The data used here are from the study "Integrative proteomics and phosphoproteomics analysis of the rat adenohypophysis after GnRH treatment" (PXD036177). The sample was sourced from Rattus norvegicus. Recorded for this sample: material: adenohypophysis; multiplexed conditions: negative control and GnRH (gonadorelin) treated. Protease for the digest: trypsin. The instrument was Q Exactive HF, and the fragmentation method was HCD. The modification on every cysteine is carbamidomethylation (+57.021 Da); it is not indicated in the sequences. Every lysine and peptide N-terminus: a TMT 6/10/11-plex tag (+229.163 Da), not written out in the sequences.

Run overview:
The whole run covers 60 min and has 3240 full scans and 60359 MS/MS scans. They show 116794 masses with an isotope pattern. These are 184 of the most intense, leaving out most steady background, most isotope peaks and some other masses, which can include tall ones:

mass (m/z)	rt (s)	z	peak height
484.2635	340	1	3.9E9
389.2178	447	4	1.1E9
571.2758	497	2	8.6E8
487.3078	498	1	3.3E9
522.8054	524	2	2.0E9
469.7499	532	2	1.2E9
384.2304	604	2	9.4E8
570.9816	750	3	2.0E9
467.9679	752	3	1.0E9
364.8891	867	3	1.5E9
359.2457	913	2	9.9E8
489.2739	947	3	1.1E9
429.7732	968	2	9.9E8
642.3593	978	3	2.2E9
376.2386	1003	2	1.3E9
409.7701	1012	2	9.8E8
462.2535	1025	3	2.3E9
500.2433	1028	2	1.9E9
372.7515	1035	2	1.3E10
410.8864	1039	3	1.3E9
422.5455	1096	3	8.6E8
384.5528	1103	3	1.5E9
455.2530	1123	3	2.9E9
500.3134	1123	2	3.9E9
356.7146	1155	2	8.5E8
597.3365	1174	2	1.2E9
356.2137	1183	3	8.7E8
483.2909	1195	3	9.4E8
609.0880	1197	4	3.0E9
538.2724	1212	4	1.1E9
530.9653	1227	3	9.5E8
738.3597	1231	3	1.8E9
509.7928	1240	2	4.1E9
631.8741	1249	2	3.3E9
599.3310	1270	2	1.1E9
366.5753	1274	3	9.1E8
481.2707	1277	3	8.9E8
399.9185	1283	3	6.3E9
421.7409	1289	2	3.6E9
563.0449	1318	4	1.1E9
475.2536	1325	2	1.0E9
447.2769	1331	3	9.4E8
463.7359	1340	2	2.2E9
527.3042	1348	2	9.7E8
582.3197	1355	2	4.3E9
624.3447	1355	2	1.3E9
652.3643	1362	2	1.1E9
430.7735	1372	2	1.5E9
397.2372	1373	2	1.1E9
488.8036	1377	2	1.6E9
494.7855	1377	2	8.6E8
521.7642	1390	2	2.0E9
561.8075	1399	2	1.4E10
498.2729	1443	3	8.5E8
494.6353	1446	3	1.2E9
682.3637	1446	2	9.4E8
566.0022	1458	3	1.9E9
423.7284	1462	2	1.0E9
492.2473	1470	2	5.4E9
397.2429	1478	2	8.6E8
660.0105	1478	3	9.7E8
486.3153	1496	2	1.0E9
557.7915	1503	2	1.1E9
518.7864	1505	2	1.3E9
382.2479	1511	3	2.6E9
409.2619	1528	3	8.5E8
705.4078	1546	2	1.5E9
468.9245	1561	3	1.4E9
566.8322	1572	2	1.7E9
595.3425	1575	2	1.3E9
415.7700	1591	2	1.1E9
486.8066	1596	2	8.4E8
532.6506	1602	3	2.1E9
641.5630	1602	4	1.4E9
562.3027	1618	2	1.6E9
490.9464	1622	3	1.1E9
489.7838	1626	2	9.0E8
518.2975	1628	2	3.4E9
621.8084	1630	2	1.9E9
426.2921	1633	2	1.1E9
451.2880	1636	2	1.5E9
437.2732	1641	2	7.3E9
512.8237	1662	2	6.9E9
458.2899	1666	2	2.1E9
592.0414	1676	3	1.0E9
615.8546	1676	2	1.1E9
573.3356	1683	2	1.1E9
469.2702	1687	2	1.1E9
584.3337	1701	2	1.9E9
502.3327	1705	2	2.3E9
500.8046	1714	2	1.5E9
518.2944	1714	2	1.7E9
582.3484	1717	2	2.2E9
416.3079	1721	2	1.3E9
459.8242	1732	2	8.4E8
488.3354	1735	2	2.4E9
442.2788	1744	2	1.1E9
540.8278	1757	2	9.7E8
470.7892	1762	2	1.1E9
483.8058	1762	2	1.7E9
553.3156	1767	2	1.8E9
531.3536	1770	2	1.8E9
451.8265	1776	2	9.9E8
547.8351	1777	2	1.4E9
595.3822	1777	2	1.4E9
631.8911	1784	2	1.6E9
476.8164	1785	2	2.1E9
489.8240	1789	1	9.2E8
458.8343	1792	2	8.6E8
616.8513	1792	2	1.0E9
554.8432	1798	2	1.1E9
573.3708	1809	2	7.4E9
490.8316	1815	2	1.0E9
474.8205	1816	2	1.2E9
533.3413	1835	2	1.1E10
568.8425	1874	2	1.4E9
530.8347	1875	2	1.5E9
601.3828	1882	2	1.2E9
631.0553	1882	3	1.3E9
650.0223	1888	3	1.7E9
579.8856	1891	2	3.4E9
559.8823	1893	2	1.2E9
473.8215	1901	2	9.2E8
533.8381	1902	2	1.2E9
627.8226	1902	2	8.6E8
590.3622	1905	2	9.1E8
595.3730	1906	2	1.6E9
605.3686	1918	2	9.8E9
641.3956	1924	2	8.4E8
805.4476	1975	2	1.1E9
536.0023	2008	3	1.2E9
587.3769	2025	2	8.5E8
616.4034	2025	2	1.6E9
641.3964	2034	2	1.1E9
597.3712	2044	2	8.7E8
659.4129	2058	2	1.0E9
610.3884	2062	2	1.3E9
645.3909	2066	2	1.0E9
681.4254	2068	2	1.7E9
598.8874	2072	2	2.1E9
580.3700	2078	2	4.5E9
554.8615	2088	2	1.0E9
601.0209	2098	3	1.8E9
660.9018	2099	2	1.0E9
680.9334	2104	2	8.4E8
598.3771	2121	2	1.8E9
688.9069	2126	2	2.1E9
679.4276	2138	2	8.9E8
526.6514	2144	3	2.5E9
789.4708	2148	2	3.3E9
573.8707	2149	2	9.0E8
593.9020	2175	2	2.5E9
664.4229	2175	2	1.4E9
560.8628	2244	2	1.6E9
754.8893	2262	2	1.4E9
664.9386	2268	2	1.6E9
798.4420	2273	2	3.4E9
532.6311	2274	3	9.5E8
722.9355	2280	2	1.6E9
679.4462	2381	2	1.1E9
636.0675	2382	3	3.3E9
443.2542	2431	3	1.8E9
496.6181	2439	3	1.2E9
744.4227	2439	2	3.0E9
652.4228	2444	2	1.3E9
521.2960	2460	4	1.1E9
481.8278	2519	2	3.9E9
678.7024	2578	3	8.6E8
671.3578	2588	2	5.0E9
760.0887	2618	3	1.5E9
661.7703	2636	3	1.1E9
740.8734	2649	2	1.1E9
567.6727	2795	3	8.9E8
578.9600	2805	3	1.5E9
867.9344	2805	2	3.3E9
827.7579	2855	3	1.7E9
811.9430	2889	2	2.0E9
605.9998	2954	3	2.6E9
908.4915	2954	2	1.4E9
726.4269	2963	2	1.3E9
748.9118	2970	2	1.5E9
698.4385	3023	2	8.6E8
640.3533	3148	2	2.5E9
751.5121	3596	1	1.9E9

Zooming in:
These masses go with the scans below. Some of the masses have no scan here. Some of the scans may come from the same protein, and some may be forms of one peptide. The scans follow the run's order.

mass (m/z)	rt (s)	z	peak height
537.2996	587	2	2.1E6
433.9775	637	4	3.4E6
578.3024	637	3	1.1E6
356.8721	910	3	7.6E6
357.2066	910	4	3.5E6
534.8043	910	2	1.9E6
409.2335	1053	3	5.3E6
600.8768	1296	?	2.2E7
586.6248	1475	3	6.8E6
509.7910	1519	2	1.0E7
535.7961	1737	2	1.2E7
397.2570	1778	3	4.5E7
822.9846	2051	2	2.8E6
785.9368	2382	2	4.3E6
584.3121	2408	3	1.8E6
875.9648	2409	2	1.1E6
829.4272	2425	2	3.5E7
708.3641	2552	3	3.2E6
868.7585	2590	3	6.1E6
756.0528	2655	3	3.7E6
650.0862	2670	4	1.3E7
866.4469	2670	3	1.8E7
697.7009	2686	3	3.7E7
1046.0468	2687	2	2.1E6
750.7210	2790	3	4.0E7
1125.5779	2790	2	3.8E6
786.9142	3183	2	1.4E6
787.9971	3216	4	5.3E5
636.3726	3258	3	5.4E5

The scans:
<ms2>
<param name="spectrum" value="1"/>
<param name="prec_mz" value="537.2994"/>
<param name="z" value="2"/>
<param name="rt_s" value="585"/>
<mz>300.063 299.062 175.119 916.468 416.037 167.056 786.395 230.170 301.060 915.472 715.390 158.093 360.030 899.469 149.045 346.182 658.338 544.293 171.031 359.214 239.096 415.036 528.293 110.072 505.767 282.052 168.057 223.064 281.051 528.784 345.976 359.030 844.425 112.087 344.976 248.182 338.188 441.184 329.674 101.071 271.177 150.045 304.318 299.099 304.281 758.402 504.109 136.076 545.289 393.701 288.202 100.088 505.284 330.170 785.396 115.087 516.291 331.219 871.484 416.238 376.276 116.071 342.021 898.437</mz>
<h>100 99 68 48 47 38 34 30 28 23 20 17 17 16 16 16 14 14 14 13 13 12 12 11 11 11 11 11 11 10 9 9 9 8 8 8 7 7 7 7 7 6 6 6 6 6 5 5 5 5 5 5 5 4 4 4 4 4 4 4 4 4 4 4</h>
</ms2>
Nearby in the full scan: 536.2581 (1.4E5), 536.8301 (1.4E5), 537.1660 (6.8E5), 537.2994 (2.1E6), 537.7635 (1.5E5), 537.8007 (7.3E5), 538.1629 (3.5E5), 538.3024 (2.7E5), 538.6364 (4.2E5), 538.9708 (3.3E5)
Possible sequences:
- EGQNQLR, secure, 98%
Peak annotations:
ion	m/z
y1	175.119
y2	288.202
y6	715.390
b1	359.214
b2	416.238
b3	544.293
b4	658.338
b5	786.395
b6	899.469
y1-NH3	158.093
y2-NH3	271.177
a1	331.219
a3	516.291
a5	758.402
a6	871.484
precursor-H2O++	528.293
precursor-NH3++	528.784
Q immonium	101.071
R-NH3 immonium	112.087
tag ion	230.170

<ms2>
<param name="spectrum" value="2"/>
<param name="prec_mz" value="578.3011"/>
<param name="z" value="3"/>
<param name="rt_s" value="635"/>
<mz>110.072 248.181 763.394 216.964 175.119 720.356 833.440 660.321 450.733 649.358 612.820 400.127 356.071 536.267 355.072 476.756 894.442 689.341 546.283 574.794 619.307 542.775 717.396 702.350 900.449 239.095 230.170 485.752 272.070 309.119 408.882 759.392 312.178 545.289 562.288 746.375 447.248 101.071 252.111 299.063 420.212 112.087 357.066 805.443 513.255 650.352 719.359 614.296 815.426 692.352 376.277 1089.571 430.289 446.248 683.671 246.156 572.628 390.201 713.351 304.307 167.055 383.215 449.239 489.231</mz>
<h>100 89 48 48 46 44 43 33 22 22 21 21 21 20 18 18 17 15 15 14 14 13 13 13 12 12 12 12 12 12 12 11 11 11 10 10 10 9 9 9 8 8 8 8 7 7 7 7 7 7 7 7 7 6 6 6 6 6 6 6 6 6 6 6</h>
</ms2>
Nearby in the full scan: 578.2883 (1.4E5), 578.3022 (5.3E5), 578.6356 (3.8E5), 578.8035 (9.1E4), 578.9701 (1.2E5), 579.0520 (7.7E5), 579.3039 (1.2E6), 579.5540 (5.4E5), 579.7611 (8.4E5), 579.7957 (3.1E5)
Possible sequences:
- CTAGTLHNLSHHR, secure, 99%
Peak annotations:
ion	m/z
y1	175.119
y2	312.178
y3	449.239
y4	536.267
y5	649.358
y6	763.394
y7	900.449
y7++	450.733
b1	390.201
b3	562.288
b4	619.307
b5	720.356
b6	833.440
b7++	485.752
b8++	542.775
y6-NH3	746.375
y11-H2O++	612.820
b5-H2O	702.350
b6-H2O	815.426
a6	805.443
precursor-NH3+++	572.628
internal-HN	252.111
H immonium	110.072
R-NH3 immonium	112.087
tag ion	230.170

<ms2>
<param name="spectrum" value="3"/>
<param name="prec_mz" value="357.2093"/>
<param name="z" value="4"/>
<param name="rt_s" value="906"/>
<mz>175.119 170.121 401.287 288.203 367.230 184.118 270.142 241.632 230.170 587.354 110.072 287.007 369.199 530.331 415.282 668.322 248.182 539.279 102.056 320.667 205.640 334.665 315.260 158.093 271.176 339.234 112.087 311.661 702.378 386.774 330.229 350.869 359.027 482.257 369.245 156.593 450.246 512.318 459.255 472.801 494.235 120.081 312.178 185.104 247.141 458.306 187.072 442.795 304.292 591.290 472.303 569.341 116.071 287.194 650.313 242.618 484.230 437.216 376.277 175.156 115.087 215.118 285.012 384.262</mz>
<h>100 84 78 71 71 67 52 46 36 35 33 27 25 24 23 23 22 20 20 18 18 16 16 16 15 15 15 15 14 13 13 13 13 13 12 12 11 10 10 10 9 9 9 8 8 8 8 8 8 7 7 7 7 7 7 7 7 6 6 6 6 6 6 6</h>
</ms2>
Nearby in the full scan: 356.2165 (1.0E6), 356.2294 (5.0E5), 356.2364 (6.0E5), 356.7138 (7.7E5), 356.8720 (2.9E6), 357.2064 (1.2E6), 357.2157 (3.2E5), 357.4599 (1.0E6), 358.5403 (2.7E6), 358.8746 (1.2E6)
Possible sequences:
- HDGELLRGAAR picked at isotope +2, probable, 85%
- another sequence or form, outside chance, 15%
Peak annotations:
ion	m/z
y1	175.119
b1	367.230
b1++	184.118
b2	482.257
b2++	241.632
b3	539.279
b3++	270.142
b4	668.322
b4++	334.665
b7+++	350.869
y1-NH3	158.093
b4-H2O	650.313
a1	339.234
internal-ELLR	512.318
E immonium	102.056
H immonium	110.072
R-NH3 immonium	112.087
tag ion	230.170

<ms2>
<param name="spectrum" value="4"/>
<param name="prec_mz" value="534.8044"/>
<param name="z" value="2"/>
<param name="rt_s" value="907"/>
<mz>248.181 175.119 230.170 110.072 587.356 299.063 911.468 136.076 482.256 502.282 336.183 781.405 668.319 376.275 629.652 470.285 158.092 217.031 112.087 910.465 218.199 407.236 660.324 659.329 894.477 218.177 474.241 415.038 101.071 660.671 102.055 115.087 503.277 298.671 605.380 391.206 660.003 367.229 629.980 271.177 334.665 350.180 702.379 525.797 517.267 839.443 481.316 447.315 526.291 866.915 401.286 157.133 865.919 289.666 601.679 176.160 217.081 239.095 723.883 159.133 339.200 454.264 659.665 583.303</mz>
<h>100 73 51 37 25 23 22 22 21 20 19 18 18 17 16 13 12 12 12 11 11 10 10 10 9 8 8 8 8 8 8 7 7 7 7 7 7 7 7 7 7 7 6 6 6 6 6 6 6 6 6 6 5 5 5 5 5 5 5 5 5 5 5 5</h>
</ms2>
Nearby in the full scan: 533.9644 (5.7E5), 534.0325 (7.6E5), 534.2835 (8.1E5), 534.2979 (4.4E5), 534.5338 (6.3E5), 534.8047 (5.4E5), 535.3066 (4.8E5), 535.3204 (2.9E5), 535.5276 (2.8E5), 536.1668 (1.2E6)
Possible sequences:
- HDGELLR, probable, 95%
Peak annotations:
ion	m/z
y1	175.119
y3	401.286
y5	587.356
y6	702.379
b1	367.229
b2	482.256
b4	668.319
b4++	334.665
b5	781.405
b5++	391.206
y1-NH3	158.092
y2-NH3	271.177
a2	454.264
precursor-H2O++	525.797
precursor-NH3++	526.291
E immonium	102.055
H immonium	110.072
R-NH3 immonium	112.087
tag ion	230.170

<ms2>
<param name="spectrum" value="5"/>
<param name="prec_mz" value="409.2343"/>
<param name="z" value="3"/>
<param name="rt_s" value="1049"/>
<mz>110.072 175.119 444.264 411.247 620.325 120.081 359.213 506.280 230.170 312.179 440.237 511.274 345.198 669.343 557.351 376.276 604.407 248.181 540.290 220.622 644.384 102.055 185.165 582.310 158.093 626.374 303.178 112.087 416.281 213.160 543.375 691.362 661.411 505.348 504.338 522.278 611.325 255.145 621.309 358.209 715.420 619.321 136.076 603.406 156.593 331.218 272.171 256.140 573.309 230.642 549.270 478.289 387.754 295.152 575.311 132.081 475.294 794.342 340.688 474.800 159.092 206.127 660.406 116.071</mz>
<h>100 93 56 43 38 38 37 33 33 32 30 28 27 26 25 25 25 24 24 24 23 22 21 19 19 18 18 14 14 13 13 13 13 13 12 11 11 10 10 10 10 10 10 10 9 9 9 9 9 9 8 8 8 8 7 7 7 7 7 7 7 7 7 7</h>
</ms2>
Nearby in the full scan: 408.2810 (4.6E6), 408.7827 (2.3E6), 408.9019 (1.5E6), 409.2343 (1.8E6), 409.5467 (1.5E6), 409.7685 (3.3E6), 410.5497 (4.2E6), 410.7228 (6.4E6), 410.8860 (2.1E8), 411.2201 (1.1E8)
Possible sequences:
- DVLSAAHQR, secure, 99%
Peak annotations:
ion	m/z
y1	175.119
y2	303.178
y3	440.237
y3++	220.622
y4	511.274
y4++	256.140
y5	582.310
y6	669.343
b1	345.198
b2	444.264
b3	557.351
b4	644.384
b5	715.420
y1-NH3	158.093
b4-H2O	626.374
internal-VL-CO	185.165
internal-VL	213.160
H immonium	110.072
R-NH3 immonium	112.087
tag ion	230.170

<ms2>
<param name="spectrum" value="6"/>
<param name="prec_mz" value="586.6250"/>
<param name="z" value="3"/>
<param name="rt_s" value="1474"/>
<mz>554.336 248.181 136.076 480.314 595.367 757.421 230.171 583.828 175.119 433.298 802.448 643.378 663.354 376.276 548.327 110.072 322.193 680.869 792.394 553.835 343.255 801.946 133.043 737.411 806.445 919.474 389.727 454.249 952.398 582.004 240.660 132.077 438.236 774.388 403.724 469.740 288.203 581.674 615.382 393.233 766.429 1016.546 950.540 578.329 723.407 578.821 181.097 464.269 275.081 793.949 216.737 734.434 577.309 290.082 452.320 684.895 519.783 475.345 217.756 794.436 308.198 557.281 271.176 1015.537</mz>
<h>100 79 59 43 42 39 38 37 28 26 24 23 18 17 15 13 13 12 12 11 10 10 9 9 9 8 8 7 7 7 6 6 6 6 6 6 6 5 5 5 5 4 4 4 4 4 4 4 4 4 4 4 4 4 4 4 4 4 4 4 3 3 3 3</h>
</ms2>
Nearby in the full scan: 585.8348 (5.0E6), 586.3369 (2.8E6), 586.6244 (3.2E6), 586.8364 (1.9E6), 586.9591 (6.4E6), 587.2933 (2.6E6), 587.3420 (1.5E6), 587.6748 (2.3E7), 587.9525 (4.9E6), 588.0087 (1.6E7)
Possible sequences:
- LHYYCEDDGK, secure, 99%
Peak annotations:
ion	m/z
y1	376.276
y2	433.298
y3	548.327
y4	663.354
y5	792.394
b1	343.255
b2	480.314
b2++	240.660
b3	643.378
b3++	322.193
b4	806.445
b4++	403.724
y5-H2O	774.388
a2	452.320
a3	615.382
H immonium	110.072
C(cam) immonium	133.043
Y immonium	136.076
tag ion	230.171

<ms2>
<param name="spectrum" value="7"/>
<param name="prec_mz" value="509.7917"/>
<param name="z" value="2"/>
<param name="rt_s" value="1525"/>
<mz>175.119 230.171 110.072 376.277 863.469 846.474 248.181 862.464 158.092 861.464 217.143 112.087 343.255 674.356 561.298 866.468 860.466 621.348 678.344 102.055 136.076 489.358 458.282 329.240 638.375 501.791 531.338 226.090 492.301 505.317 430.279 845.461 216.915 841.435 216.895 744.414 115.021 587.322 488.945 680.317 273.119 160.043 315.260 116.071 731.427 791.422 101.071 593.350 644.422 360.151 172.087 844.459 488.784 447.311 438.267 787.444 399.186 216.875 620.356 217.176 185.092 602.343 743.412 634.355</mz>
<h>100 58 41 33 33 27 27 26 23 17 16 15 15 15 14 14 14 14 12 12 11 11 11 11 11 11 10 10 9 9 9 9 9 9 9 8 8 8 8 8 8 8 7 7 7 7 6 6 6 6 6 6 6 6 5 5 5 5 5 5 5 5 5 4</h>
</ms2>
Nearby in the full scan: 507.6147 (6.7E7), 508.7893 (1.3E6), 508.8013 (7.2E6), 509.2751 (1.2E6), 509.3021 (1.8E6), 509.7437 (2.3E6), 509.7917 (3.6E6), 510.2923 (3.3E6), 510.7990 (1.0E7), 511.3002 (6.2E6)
Possible sequences:
- LDTGIDR, uncertain, 40%
- LDSELGR, outside chance, 15%
- another sequence or form, uncertain, 45%
Peak annotations (top candidate):
ion	m/z
y1	175.119
y5	561.298
b1	343.255
b2	458.282
b6	844.459
y1-NH3	158.092
y2-NH3	273.119
a1	315.260
a3	531.338
R-NH3 immonium	112.087
tag ion	230.171

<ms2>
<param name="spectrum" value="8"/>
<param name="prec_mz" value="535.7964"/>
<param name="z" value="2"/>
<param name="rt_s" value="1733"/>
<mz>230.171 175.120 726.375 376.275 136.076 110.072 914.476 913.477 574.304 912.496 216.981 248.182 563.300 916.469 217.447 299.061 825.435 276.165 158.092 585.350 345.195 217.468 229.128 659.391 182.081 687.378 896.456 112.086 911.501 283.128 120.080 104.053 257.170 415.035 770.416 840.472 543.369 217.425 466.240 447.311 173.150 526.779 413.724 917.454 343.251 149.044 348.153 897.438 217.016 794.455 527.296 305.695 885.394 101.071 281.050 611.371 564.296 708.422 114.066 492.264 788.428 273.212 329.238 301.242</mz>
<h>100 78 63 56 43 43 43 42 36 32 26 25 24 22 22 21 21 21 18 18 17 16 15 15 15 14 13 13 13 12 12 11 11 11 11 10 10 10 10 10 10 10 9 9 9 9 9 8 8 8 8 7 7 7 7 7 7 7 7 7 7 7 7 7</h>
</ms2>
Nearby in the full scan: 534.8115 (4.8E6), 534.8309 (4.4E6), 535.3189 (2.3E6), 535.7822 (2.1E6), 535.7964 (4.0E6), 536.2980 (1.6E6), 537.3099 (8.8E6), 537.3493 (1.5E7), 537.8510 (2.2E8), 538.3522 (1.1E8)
Possible sequences:
- DFAYVAR, probable, 95%
Peak annotations:
ion	m/z
y1	175.120
b1	345.195
b2	492.264
b3	563.300
b4	726.375
b5	825.435
b6	896.456
y1-NH3	158.092
y2-NH3	229.128
R-NH3 immonium	112.086
F immonium	120.080
Y immonium	136.076
tag ion	230.171

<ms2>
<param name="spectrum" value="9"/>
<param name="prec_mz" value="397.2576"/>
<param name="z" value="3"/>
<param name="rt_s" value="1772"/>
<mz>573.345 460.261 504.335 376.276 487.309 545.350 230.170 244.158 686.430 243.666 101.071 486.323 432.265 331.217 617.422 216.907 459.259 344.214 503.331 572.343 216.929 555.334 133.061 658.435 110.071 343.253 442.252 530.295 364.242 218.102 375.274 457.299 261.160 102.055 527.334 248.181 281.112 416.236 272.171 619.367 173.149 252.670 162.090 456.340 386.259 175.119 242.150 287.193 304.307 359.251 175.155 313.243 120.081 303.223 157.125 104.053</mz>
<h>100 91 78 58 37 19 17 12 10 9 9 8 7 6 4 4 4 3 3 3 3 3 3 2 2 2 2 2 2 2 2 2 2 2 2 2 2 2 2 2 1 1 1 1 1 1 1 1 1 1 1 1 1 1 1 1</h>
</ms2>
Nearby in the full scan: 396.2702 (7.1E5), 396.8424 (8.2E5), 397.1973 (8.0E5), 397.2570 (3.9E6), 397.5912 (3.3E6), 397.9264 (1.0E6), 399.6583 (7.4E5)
Possible sequences:
- ELTIGAK, outside chance, 35%
- ETLIGAK, outside chance, 20%
- another sequence or form, uncertain, 45%
Peak annotations (top candidate):
ion	m/z
y1	376.276
y3	504.335
y3++	252.670
y4	617.422
b3	573.345
b4	686.430
y1-NH3	359.251
y3-H2O	486.323
y3-NH3	487.309
y3-NH3++	244.158
b3-H2O	555.334
a1	331.217
a3	545.350
a4	658.435
internal-IGA	242.150
E immonium	102.055
tag ion	230.170

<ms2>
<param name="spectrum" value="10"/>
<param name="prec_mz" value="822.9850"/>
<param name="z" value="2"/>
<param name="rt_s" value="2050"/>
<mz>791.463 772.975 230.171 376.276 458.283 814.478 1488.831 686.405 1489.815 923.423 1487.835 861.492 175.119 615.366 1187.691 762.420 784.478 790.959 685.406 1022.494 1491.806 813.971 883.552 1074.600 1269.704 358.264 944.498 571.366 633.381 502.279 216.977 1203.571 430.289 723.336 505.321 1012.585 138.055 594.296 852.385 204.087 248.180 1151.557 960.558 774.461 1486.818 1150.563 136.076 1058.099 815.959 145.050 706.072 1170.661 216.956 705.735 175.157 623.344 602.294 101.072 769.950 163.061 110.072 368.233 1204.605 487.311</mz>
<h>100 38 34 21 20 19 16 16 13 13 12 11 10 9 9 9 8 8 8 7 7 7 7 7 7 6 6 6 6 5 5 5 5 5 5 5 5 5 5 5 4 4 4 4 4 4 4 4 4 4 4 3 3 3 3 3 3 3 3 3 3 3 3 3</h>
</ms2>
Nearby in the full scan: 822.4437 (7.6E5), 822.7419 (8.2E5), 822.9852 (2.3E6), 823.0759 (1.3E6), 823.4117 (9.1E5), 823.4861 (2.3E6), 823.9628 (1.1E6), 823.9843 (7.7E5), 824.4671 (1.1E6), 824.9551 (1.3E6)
Possible sequences: no peptide assigned

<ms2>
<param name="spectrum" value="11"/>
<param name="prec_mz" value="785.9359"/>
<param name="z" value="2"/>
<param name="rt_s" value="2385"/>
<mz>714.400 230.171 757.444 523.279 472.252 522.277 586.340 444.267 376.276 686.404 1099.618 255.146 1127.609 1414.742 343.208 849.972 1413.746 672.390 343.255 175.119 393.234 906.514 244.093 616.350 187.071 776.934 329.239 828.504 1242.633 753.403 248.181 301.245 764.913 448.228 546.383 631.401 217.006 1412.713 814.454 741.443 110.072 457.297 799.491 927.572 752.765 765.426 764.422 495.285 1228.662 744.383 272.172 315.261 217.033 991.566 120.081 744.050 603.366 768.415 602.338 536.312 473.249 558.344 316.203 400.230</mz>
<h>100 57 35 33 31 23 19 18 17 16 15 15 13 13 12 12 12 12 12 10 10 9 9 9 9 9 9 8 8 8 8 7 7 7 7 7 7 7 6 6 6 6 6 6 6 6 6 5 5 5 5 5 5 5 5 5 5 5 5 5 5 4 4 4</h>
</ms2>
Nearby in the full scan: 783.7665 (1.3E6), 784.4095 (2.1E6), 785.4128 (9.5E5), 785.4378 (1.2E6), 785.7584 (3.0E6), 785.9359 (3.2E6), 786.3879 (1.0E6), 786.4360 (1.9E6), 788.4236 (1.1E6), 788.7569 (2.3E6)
Possible sequences:
- VDGTLLVGDEAPR, secure, 99%
Peak annotations:
ion	m/z
y1	175.119
y2	272.172
y3	343.208
y4	472.252
y11	1127.609
y12	1242.633
b1	329.239
b2	444.267
b4	602.338
b6	828.504
b7	927.572
b9	1099.618
b10	1228.662
y2-NH3	255.146
a1	301.245
precursor-H2O++	776.934
tag ion	230.171

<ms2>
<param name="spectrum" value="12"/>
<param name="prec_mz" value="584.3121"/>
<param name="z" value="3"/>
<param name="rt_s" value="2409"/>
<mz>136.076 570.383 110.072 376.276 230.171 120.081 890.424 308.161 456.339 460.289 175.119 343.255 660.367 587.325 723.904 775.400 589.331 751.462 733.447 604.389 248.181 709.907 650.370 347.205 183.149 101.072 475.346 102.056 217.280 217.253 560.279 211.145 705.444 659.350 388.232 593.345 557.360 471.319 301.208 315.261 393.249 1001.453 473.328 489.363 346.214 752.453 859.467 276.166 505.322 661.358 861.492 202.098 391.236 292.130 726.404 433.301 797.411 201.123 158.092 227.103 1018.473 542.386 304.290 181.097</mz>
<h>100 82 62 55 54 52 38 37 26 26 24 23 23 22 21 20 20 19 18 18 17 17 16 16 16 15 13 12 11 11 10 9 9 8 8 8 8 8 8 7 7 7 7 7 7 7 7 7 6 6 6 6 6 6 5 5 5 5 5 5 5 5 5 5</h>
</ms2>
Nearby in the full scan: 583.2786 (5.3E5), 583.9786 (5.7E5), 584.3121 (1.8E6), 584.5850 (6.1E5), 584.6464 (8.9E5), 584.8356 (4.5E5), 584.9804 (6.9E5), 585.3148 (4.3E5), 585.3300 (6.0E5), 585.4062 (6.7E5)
Possible sequences:
- LINYQDDAELATR, secure, 99%
Peak annotations:
ion	m/z
y1	175.119
y2	276.166
y3	347.205
y4	460.289
y5	589.331
y6	660.367
y7	775.400
y8	890.424
y9	1018.473
b1	343.255
b2	456.339
b3	570.383
b4	733.447
y1-NH3	158.092
y9-NH3	1001.453
a1	315.261
a3	542.386
internal-YQ	292.130
Q immonium	101.072
E immonium	102.056
Y immonium	136.076
tag ion	230.171

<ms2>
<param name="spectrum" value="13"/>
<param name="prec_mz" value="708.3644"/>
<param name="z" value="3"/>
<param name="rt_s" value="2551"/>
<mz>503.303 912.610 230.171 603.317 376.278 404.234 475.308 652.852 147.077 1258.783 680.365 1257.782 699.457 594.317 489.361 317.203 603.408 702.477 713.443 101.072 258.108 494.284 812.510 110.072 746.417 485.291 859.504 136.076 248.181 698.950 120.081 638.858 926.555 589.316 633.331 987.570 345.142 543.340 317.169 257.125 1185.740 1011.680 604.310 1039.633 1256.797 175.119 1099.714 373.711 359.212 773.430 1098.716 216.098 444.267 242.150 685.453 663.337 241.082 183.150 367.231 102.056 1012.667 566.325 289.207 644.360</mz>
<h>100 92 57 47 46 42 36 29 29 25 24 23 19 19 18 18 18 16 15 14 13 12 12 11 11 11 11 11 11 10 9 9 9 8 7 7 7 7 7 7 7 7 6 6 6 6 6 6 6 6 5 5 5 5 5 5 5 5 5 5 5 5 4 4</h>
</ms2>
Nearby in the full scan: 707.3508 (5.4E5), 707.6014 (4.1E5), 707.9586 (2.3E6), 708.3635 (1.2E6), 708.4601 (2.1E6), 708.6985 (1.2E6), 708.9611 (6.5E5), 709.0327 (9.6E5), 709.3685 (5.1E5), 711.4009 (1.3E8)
Possible sequences:
- HHEILQW[Dioxidation]VLQTDSQQ, probable, 90%
Peak annotations:
ion	m/z
y1	147.077
b1	367.231
b3	633.331
b3++	317.169
b4	746.417
b4++	373.711
b5	859.504
b6	987.570
b6++	494.284
b7++	603.317
b8++	652.852
b10++	773.430
y2-H2O	257.125
y2-NH3	258.108
y3-NH3	345.142
b7-H2O++	594.317
Q immonium	101.072
E immonium	102.056
H immonium	110.072
tag ion	230.171

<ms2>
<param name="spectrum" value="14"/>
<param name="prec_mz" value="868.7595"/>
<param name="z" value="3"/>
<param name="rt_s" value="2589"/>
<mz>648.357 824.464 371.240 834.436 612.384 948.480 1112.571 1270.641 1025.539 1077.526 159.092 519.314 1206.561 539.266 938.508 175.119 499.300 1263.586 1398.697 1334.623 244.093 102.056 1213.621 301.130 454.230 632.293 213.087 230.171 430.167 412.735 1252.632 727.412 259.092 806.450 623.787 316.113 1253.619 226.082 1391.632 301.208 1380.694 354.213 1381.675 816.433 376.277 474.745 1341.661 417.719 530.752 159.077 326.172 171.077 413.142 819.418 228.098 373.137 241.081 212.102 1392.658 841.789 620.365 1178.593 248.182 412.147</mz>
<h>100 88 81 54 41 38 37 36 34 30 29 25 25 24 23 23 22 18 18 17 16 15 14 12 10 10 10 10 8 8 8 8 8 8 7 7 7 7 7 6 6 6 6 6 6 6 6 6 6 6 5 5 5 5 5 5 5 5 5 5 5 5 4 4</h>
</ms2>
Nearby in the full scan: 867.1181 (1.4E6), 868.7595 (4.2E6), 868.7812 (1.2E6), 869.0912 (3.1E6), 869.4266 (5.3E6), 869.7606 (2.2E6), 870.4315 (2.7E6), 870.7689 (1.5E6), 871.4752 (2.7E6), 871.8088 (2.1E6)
Possible sequences:
- AAFEWNEEGAGTSSNPDLQPVR, secure, 99%
Peak annotations:
ion	m/z
y1	175.119
y3	371.240
y4	499.300
y5	612.384
y6	727.412
y7	824.464
y7++	412.735
y8	938.508
y9	1025.539
y10	1112.571
y11	1213.621
y12	1270.641
y14	1398.697
b1	301.208
b3	519.314
b4	648.357
b5	834.436
b6	948.480
b7	1077.526
b8	1206.561
b9	1263.586
b10	1334.623
y3-NH3	354.213
y7-H2O	806.450
y12-H2O	1252.632
y12-NH3	1253.619
y14-H2O	1380.694
y14-NH3	1381.675
b5-H2O	816.433
a4	620.365
internal-GT	159.077
internal-NP	212.102
internal-PD	213.087
internal-NE-H2O	226.082
internal-EE-H2O	241.081
internal-NE	244.093
internal-EE	259.092
internal-WN	301.130
internal-EEG	316.113
internal-PDL	326.172
internal-NEE	373.137
internal-PDLQ	454.230
E immonium	102.056
W immonium	159.092
tag ion	230.171

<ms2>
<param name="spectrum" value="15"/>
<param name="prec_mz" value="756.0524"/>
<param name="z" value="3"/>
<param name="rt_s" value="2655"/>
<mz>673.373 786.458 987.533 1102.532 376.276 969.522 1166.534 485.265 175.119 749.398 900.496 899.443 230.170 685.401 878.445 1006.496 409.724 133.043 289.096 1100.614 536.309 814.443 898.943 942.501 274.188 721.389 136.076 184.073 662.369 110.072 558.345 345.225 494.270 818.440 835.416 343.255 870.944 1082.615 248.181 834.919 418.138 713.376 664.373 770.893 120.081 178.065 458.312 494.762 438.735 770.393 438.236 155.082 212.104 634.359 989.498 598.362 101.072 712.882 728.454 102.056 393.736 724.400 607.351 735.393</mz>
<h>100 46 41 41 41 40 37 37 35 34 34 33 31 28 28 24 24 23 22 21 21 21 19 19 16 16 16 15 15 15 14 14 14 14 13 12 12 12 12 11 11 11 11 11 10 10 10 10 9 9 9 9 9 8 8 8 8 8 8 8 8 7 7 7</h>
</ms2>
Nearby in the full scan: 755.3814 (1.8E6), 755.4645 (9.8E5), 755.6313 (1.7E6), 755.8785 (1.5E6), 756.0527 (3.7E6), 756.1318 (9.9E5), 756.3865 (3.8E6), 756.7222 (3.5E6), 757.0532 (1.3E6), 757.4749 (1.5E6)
Possible sequences:
- ISGADINSICQESGM[Oxidation]LAVR, secure, 99%
Peak annotations:
ion	m/z
y1	175.119
y2	274.188
y3	345.225
y4	458.312
y6	662.369
y7	749.398
y8	878.445
y9	1006.496
y10	1166.534
b1	343.255
b4	558.345
b5	673.373
b6	786.458
b7	900.496
b8	987.533
b9	1100.614
y7-CH4SO	685.401
y8-CH4SO	814.443
y9-CH4SO	942.501
y10-CH4SO	1102.532
b8-H2O	969.522
b9-H2O	1082.615
internal-CQ	289.096
internal-CQE	418.138
Q immonium	101.072
E immonium	102.056
C(cam) immonium	133.043
tag ion	230.170

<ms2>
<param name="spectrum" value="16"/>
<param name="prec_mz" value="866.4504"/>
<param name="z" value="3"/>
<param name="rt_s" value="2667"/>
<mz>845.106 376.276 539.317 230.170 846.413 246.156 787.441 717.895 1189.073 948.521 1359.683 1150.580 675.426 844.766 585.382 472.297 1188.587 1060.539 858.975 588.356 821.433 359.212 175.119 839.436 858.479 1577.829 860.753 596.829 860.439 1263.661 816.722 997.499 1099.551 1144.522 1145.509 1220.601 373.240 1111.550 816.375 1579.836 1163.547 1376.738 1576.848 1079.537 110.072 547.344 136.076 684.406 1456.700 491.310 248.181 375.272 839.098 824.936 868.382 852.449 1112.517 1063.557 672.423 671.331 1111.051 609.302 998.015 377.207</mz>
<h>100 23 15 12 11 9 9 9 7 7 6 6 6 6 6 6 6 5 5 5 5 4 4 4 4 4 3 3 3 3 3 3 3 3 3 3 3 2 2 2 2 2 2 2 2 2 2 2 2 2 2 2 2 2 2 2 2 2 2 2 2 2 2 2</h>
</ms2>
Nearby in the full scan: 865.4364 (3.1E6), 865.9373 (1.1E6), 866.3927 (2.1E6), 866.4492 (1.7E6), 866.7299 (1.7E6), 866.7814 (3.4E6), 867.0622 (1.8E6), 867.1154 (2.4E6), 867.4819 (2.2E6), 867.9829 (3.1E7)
Possible sequences:
- M[Oxidation]NLSEEVDLEDYVARPDK, probable, 90%
Peak annotations:
ion	m/z
y1	376.276
y2	491.310
y2++	246.156
y3	588.356
y7++	539.317
y8++	596.829
y10++	717.895
y12++	824.936
y15++	997.499
y17++	1111.051
b1	377.207
b8	1163.547
b8-CH4SO	1099.551
b11-CH4SO	1456.700
precursor-H2O+++	860.439
Y immonium	136.076
tag ion	230.170
y17++ iso1	1111.550

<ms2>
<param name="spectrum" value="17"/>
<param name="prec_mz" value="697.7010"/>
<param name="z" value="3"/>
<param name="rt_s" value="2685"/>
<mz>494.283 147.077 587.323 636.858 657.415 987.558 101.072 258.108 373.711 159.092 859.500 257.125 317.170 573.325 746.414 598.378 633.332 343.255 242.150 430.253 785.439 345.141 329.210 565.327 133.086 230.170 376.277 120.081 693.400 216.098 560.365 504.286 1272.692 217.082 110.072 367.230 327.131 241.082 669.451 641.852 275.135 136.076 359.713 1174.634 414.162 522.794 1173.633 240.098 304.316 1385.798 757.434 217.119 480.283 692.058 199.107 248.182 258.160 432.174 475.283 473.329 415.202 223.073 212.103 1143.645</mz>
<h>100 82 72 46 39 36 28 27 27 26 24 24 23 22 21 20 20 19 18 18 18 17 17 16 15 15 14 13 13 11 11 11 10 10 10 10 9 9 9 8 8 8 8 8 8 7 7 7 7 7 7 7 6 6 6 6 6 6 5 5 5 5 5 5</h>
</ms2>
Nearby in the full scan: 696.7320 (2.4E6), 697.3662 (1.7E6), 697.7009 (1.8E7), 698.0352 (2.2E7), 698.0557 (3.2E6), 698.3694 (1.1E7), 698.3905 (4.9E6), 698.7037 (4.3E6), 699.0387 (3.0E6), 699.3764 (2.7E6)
Against scan 13, the neutral mass is about 31.99 Da lighter. Recurring here: scan 13's b3, b3++, b4, b4++, b5, b6, b6++ and y1. Moved by the same mass, divided by the ion's charge: scan 13's b7++ to 587.323, b8++ to 636.858, b10++ to 757.434.
Possible sequences:
- HHEILQWVLQTDSQQ, secure, 99%
Peak annotations:
ion	m/z
y1	147.077
y2	275.135
b1	367.230
b2	504.286
b3	633.332
b3++	317.170
b4	746.414
b4++	373.711
b5	859.500
b5++	430.253
b6	987.558
b6++	494.283
b7	1173.633
b7++	587.323
b8++	636.858
b9	1385.798
b9++	693.400
b10++	757.434
y2-H2O	257.125
y2-NH3	258.108
y3-NH3	345.141
internal-SQ	216.098
internal-TD	217.082
internal-LQ	242.150
internal-QTDS	432.174
Q immonium	101.072
H immonium	110.072
W immonium	159.092
tag ion	230.170
b7 iso1	1174.634

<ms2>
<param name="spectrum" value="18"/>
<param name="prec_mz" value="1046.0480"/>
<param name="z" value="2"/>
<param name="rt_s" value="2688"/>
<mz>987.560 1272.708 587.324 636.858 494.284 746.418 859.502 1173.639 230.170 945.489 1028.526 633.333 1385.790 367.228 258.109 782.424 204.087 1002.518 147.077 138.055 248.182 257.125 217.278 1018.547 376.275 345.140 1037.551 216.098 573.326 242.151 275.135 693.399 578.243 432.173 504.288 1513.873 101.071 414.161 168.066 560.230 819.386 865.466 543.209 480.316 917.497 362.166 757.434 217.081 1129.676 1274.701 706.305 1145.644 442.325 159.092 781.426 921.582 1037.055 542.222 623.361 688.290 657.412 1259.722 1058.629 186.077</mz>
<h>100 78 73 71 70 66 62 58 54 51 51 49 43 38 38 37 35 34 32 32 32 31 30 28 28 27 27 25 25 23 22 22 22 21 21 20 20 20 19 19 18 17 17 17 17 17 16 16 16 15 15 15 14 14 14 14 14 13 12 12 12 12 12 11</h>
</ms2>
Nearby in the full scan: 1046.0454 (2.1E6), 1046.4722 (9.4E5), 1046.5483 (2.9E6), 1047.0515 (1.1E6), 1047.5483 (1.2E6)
The same neutral mass as scan 17, in a different charge state and at about the same time. The peaks in common include scan 17's b7, b7++, b8++, b9, b9++, b10++, y1 and y2.
Possible sequences:
- HHEILQWVLQTDSQQ, secure, 99%
Peak annotations:
ion	m/z
y1	147.077
y2	275.135
y3	362.166
y5	578.243
y6	706.305
y7	819.386
b1	367.228
b2	504.288
b3	633.333
b4	746.418
b5	859.502
b6	987.560
b7	1173.639
b7++	587.324
b8	1272.708
b8++	636.858
b9	1385.790
b9++	693.399
b10++	757.434
b12++	865.466
y2-H2O	257.125
y2-NH3	258.109
y3-NH3	345.140
y5-H2O	560.230
y6-H2O	688.290
a7	1145.644
internal-SQ	216.098
internal-TD	217.081
internal-LQ	242.151
internal-QTDS	432.173
Q immonium	101.071
W immonium	159.092
tag ion	230.170

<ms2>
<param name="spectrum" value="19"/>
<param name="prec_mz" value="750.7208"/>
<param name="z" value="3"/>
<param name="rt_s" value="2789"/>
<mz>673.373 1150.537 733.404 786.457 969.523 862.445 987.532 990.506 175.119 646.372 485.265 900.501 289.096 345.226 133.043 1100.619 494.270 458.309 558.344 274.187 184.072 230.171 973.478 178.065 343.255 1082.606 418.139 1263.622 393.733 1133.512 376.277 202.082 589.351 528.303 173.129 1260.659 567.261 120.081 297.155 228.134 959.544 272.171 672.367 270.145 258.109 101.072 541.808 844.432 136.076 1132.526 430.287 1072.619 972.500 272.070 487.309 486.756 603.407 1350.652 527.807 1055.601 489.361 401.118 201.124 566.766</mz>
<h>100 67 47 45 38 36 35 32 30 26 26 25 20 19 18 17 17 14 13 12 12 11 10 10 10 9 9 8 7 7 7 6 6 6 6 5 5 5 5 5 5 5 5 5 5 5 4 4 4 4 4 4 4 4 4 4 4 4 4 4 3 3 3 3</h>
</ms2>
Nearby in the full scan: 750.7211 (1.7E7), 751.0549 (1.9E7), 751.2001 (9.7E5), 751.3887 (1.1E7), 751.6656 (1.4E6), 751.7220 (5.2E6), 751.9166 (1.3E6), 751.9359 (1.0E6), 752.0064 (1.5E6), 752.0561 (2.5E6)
Against scan 15, the neutral mass is about 15.99 Da lighter. The peaks in common include scan 15's b6, b7, b8, b9, y1, y2, y3 and y4. Shifted by that mass: that scan's y6 to 646.372, y7 to 733.404, y8 to 862.445, y9 to 990.506, y10 to 1150.537.
Possible sequences:
- ISGADINSICQESGMLAVR, secure, 99%
Peak annotations:
ion	m/z
y1	175.119
y2	274.187
y3	345.226
y4	458.309
y5	589.351
y6	646.372
y7	733.404
y8	862.445
y9	990.506
y10	1150.537
y11	1263.622
y12	1350.652
b1	343.255
b2	430.287
b3	487.309
b4	558.344
b5	673.373
b6	786.457
b7	900.501
b8	987.532
b9	1100.619
b10	1260.659
y8-H2O	844.432
y9-H2O	972.500
y9-NH3	973.478
y9-H2O++	486.756
y10-H2O	1132.526
y10-NH3	1133.512
y10-H2O++	566.766
y10-NH3++	567.261
b8-H2O	969.523
b9-H2O	1082.606
a8	959.544
a9	1072.619
internal-SI-CO	173.129
internal-NS-H2O	184.072
internal-SI	201.124
internal-NS	202.082
internal-IN	228.134
internal-QE	258.109
internal-CQ	289.096
internal-CQE	418.139
Q immonium	101.072
C(cam) immonium	133.043
tag ion	230.171

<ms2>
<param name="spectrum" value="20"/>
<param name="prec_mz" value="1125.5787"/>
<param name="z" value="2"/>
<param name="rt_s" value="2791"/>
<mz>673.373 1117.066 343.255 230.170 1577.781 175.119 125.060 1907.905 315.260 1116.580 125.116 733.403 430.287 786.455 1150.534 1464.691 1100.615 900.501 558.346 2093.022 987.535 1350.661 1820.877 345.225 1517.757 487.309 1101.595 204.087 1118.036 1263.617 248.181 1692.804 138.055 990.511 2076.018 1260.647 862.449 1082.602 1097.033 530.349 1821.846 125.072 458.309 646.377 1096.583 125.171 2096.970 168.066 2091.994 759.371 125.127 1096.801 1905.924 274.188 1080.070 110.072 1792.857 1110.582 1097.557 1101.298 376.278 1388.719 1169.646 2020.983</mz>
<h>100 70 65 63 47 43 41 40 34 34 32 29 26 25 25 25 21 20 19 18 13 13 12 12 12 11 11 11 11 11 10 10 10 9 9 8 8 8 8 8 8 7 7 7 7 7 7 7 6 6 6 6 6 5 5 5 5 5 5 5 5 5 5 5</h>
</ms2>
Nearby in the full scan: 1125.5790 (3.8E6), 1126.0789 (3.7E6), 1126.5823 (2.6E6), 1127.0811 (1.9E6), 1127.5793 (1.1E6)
The same neutral mass as scan 19, in a different charge state and at about the same time. The peaks in common include scan 19's y4, y6, y7, y8, y9, y10, y11 and y12.
Possible sequences:
- ISGADINSICQESGMLAVR, secure, 99%
Peak annotations:
ion	m/z
y1	175.119
y2	274.188
y3	345.225
y4	458.309
y6	646.377
y7	733.403
y8	862.449
y9	990.511
y10	1150.534
y11	1263.617
y12	1350.661
y13	1464.691
y14	1577.781
y15	1692.804
y17	1820.877
y18	1907.905
b1	343.255
b2	430.287
b3	487.309
b4	558.346
b5	673.373
b6	786.455
b7	900.501
b8	987.535
b9	1100.615
b10	1260.647
b11	1388.719
b12	1517.757
b15	1792.857
b16	1905.924
b18	2076.018
b9-H2O	1082.602
a1	315.260
a4	530.349
precursor-H2O++	1116.580
precursor-NH3++	1117.066
tag ion	230.170

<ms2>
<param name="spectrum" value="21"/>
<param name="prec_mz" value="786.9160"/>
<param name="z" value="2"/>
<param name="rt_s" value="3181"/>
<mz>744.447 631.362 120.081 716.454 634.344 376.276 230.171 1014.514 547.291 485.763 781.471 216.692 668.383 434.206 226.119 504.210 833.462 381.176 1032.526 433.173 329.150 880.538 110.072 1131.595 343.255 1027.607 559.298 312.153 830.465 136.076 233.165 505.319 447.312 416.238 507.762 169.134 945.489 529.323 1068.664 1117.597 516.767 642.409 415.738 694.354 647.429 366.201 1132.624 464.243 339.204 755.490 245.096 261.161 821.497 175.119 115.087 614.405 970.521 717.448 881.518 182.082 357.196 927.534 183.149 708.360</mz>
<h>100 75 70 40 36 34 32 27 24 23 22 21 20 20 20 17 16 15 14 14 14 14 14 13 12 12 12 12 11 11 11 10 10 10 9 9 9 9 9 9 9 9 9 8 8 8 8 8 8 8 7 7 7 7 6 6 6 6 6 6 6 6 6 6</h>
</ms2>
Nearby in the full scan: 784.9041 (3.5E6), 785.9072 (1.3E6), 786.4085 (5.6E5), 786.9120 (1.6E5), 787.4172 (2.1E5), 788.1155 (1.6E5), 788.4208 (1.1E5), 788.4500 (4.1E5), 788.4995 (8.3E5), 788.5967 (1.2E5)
Possible sequences:
- M[Oxidation]LGSPVDSVLFY, secure, 98%
Peak annotations:
ion	m/z
y1	182.082
y2	329.150
b4	634.344
b6	830.465
b7	945.489
b8	1032.526
b9	1131.595
b8-H2O	1014.514
F immonium	120.081
Y immonium	136.076
tag ion	230.171

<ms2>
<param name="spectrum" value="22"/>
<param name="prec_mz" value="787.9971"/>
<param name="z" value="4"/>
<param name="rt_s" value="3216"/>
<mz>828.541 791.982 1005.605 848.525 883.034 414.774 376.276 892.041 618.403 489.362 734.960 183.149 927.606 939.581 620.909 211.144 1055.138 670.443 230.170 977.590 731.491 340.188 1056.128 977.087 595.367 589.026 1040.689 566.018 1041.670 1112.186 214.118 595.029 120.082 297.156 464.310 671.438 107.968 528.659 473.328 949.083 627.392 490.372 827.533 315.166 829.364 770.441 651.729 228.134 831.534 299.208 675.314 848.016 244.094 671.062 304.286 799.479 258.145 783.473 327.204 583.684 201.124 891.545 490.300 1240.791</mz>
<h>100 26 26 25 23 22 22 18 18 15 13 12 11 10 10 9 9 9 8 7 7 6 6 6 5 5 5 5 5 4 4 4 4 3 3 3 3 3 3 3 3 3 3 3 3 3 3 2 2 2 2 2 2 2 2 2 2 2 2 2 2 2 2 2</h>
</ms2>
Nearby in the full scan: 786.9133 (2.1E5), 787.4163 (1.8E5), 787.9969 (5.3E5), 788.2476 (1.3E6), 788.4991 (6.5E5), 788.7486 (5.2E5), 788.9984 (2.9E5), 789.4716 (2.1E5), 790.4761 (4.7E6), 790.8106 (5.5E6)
Possible sequences:
- IKPTTLQVENISIGGVLVPLELK, secure, 99%
Peak annotations:
ion	m/z
y1	376.276
y2	489.362
y3	618.403
y4	731.491
y5	828.541
y5++	414.774
y6	927.606
y6++	464.310
y7	1040.689
b7	1240.791
b7++	620.909
b8++	670.443
b9++	734.960
b10++	791.982
b11++	848.525
b12++	892.041
b14++	977.087
b15++	1005.605
b16++	1055.138
b10-NH3++	783.473
b12-H2O++	883.034
b13-H2O++	939.581
internal-PL-CO	183.149
internal-IS	201.124
internal-PL	211.144
internal-GGV	214.118
internal-QV	228.134
internal-EN	244.094
internal-SIG	258.145
internal-NIS-H2O	297.156
internal-NIS	315.166
internal-IGGV	327.204
internal-PLE	340.188
tag ion	230.170
b14++ iso1	977.590

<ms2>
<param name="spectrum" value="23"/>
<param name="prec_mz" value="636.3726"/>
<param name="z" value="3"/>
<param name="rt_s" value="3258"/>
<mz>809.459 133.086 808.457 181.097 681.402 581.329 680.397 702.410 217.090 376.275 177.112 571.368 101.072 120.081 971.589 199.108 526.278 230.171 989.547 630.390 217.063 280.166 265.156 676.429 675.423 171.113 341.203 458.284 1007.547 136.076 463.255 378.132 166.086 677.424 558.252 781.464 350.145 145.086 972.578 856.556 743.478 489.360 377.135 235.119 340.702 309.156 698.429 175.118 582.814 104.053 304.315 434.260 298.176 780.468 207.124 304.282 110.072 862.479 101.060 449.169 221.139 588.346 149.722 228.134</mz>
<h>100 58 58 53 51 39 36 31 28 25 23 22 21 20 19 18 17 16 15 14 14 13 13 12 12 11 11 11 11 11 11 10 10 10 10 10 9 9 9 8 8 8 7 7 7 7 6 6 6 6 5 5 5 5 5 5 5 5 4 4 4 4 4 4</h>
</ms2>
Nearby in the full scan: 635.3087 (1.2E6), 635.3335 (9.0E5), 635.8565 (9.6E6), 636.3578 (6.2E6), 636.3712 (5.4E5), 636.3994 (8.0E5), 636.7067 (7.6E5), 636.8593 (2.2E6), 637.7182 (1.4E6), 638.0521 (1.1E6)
Possible sequences:
- IDLMPHDLITQLLR, secure, 99%
Peak annotations:
ion	m/z
y1	175.118
y5	630.390
y6	743.478
y7	856.556
y8	971.589
b2	458.284
b3	571.368
b4	702.410
b7++	526.278
b8++	582.814
Q immonium	101.072
M immonium	104.053
H immonium	110.072
tag ion	230.171

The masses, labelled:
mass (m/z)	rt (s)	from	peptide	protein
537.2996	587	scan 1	EGQNQLR	Apbb1
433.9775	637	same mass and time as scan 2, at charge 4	CTAGTLHNLSHHR	Ctnnb1
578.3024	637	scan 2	CTAGTLHNLSHHR	Ctnnb1
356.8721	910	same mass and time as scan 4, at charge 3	HDGELLR	Chd8
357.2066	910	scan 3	HDGELLRGAAR picked at isotope +2	Chd8
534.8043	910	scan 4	HDGELLR	Chd8
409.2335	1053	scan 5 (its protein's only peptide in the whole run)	DVLSAAHQR	Rhpn2 (rests on one peptide)
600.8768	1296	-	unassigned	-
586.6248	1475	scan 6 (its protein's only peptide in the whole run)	LHYYCEDDGK	Trim26 (rests on one peptide)
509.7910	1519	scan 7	LDTGIDR (only a guess)	-
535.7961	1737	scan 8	DFAYVAR	Apbb1
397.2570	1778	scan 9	ELTIGAK (only a guess)	S100a6, if the peptide is right
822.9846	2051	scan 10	unassigned	-
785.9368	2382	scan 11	VDGTLLVGDEAPR	Chd8
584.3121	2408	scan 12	LINYQDDAELATR	Ctnnb1 (or a close relative)
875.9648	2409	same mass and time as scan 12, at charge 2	LINYQDDAELATR	Ctnnb1 (or a close relative)
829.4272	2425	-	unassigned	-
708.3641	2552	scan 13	HHEILQW[Dioxidation]VLQTDSQQ	Lrrc59
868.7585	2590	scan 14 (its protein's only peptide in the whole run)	AAFEWNEEGAGTSSNPDLQPVR	Serpinf1 (rests on one peptide)
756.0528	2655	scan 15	ISGADINSICQESGM[Oxidation]LAVR	Psmc4
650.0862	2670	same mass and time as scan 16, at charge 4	M[Oxidation]NLSEEVDLEDYVARPDK	Psmc4
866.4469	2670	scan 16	M[Oxidation]NLSEEVDLEDYVARPDK	Psmc4
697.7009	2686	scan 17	HHEILQWVLQTDSQQ	Lrrc59
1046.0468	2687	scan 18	HHEILQWVLQTDSQQ	Lrrc59
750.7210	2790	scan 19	ISGADINSICQESGMLAVR	Psmc4
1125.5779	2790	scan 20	ISGADINSICQESGMLAVR	Psmc4
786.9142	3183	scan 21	M[Oxidation]LGSPVDSVLFY	Ctnnb1
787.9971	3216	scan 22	IKPTTLQVENISIGGVLVPLELK	Cnrip1
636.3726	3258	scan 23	IDLMPHDLITQLLR	Tubgcp2

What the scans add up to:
- Scans 1 and 8: 2 peptides of Amyloid beta precursor protein binding family B member 1 (Apbb1, P46933). These scans cover residues 72-78 and 465-471 of its 711 residues.
- Scans 2, 12 and 21: 3 peptides of Catenin beta-1 (Ctnnb1, Q9WU82). These scans cover residues 139-151, 213-225 and 243-254 of its 781 residues. 1 of the peptides could also come from a close relative.
- Scans 3, 4 and 11: 3 peptides of Chromodomain-helicase-DNA-binding protein 8 (Chd8, Q9JIX5). These scans cover residues 1929-1939 and 2321-2333 of its 2581 residues.
- Scans 15, 16, 19 and 20: 2 peptides of 26S proteasome regulatory subunit 6B (Psmc4, Q63570). These scans cover residues 352-388 of its 418 residues.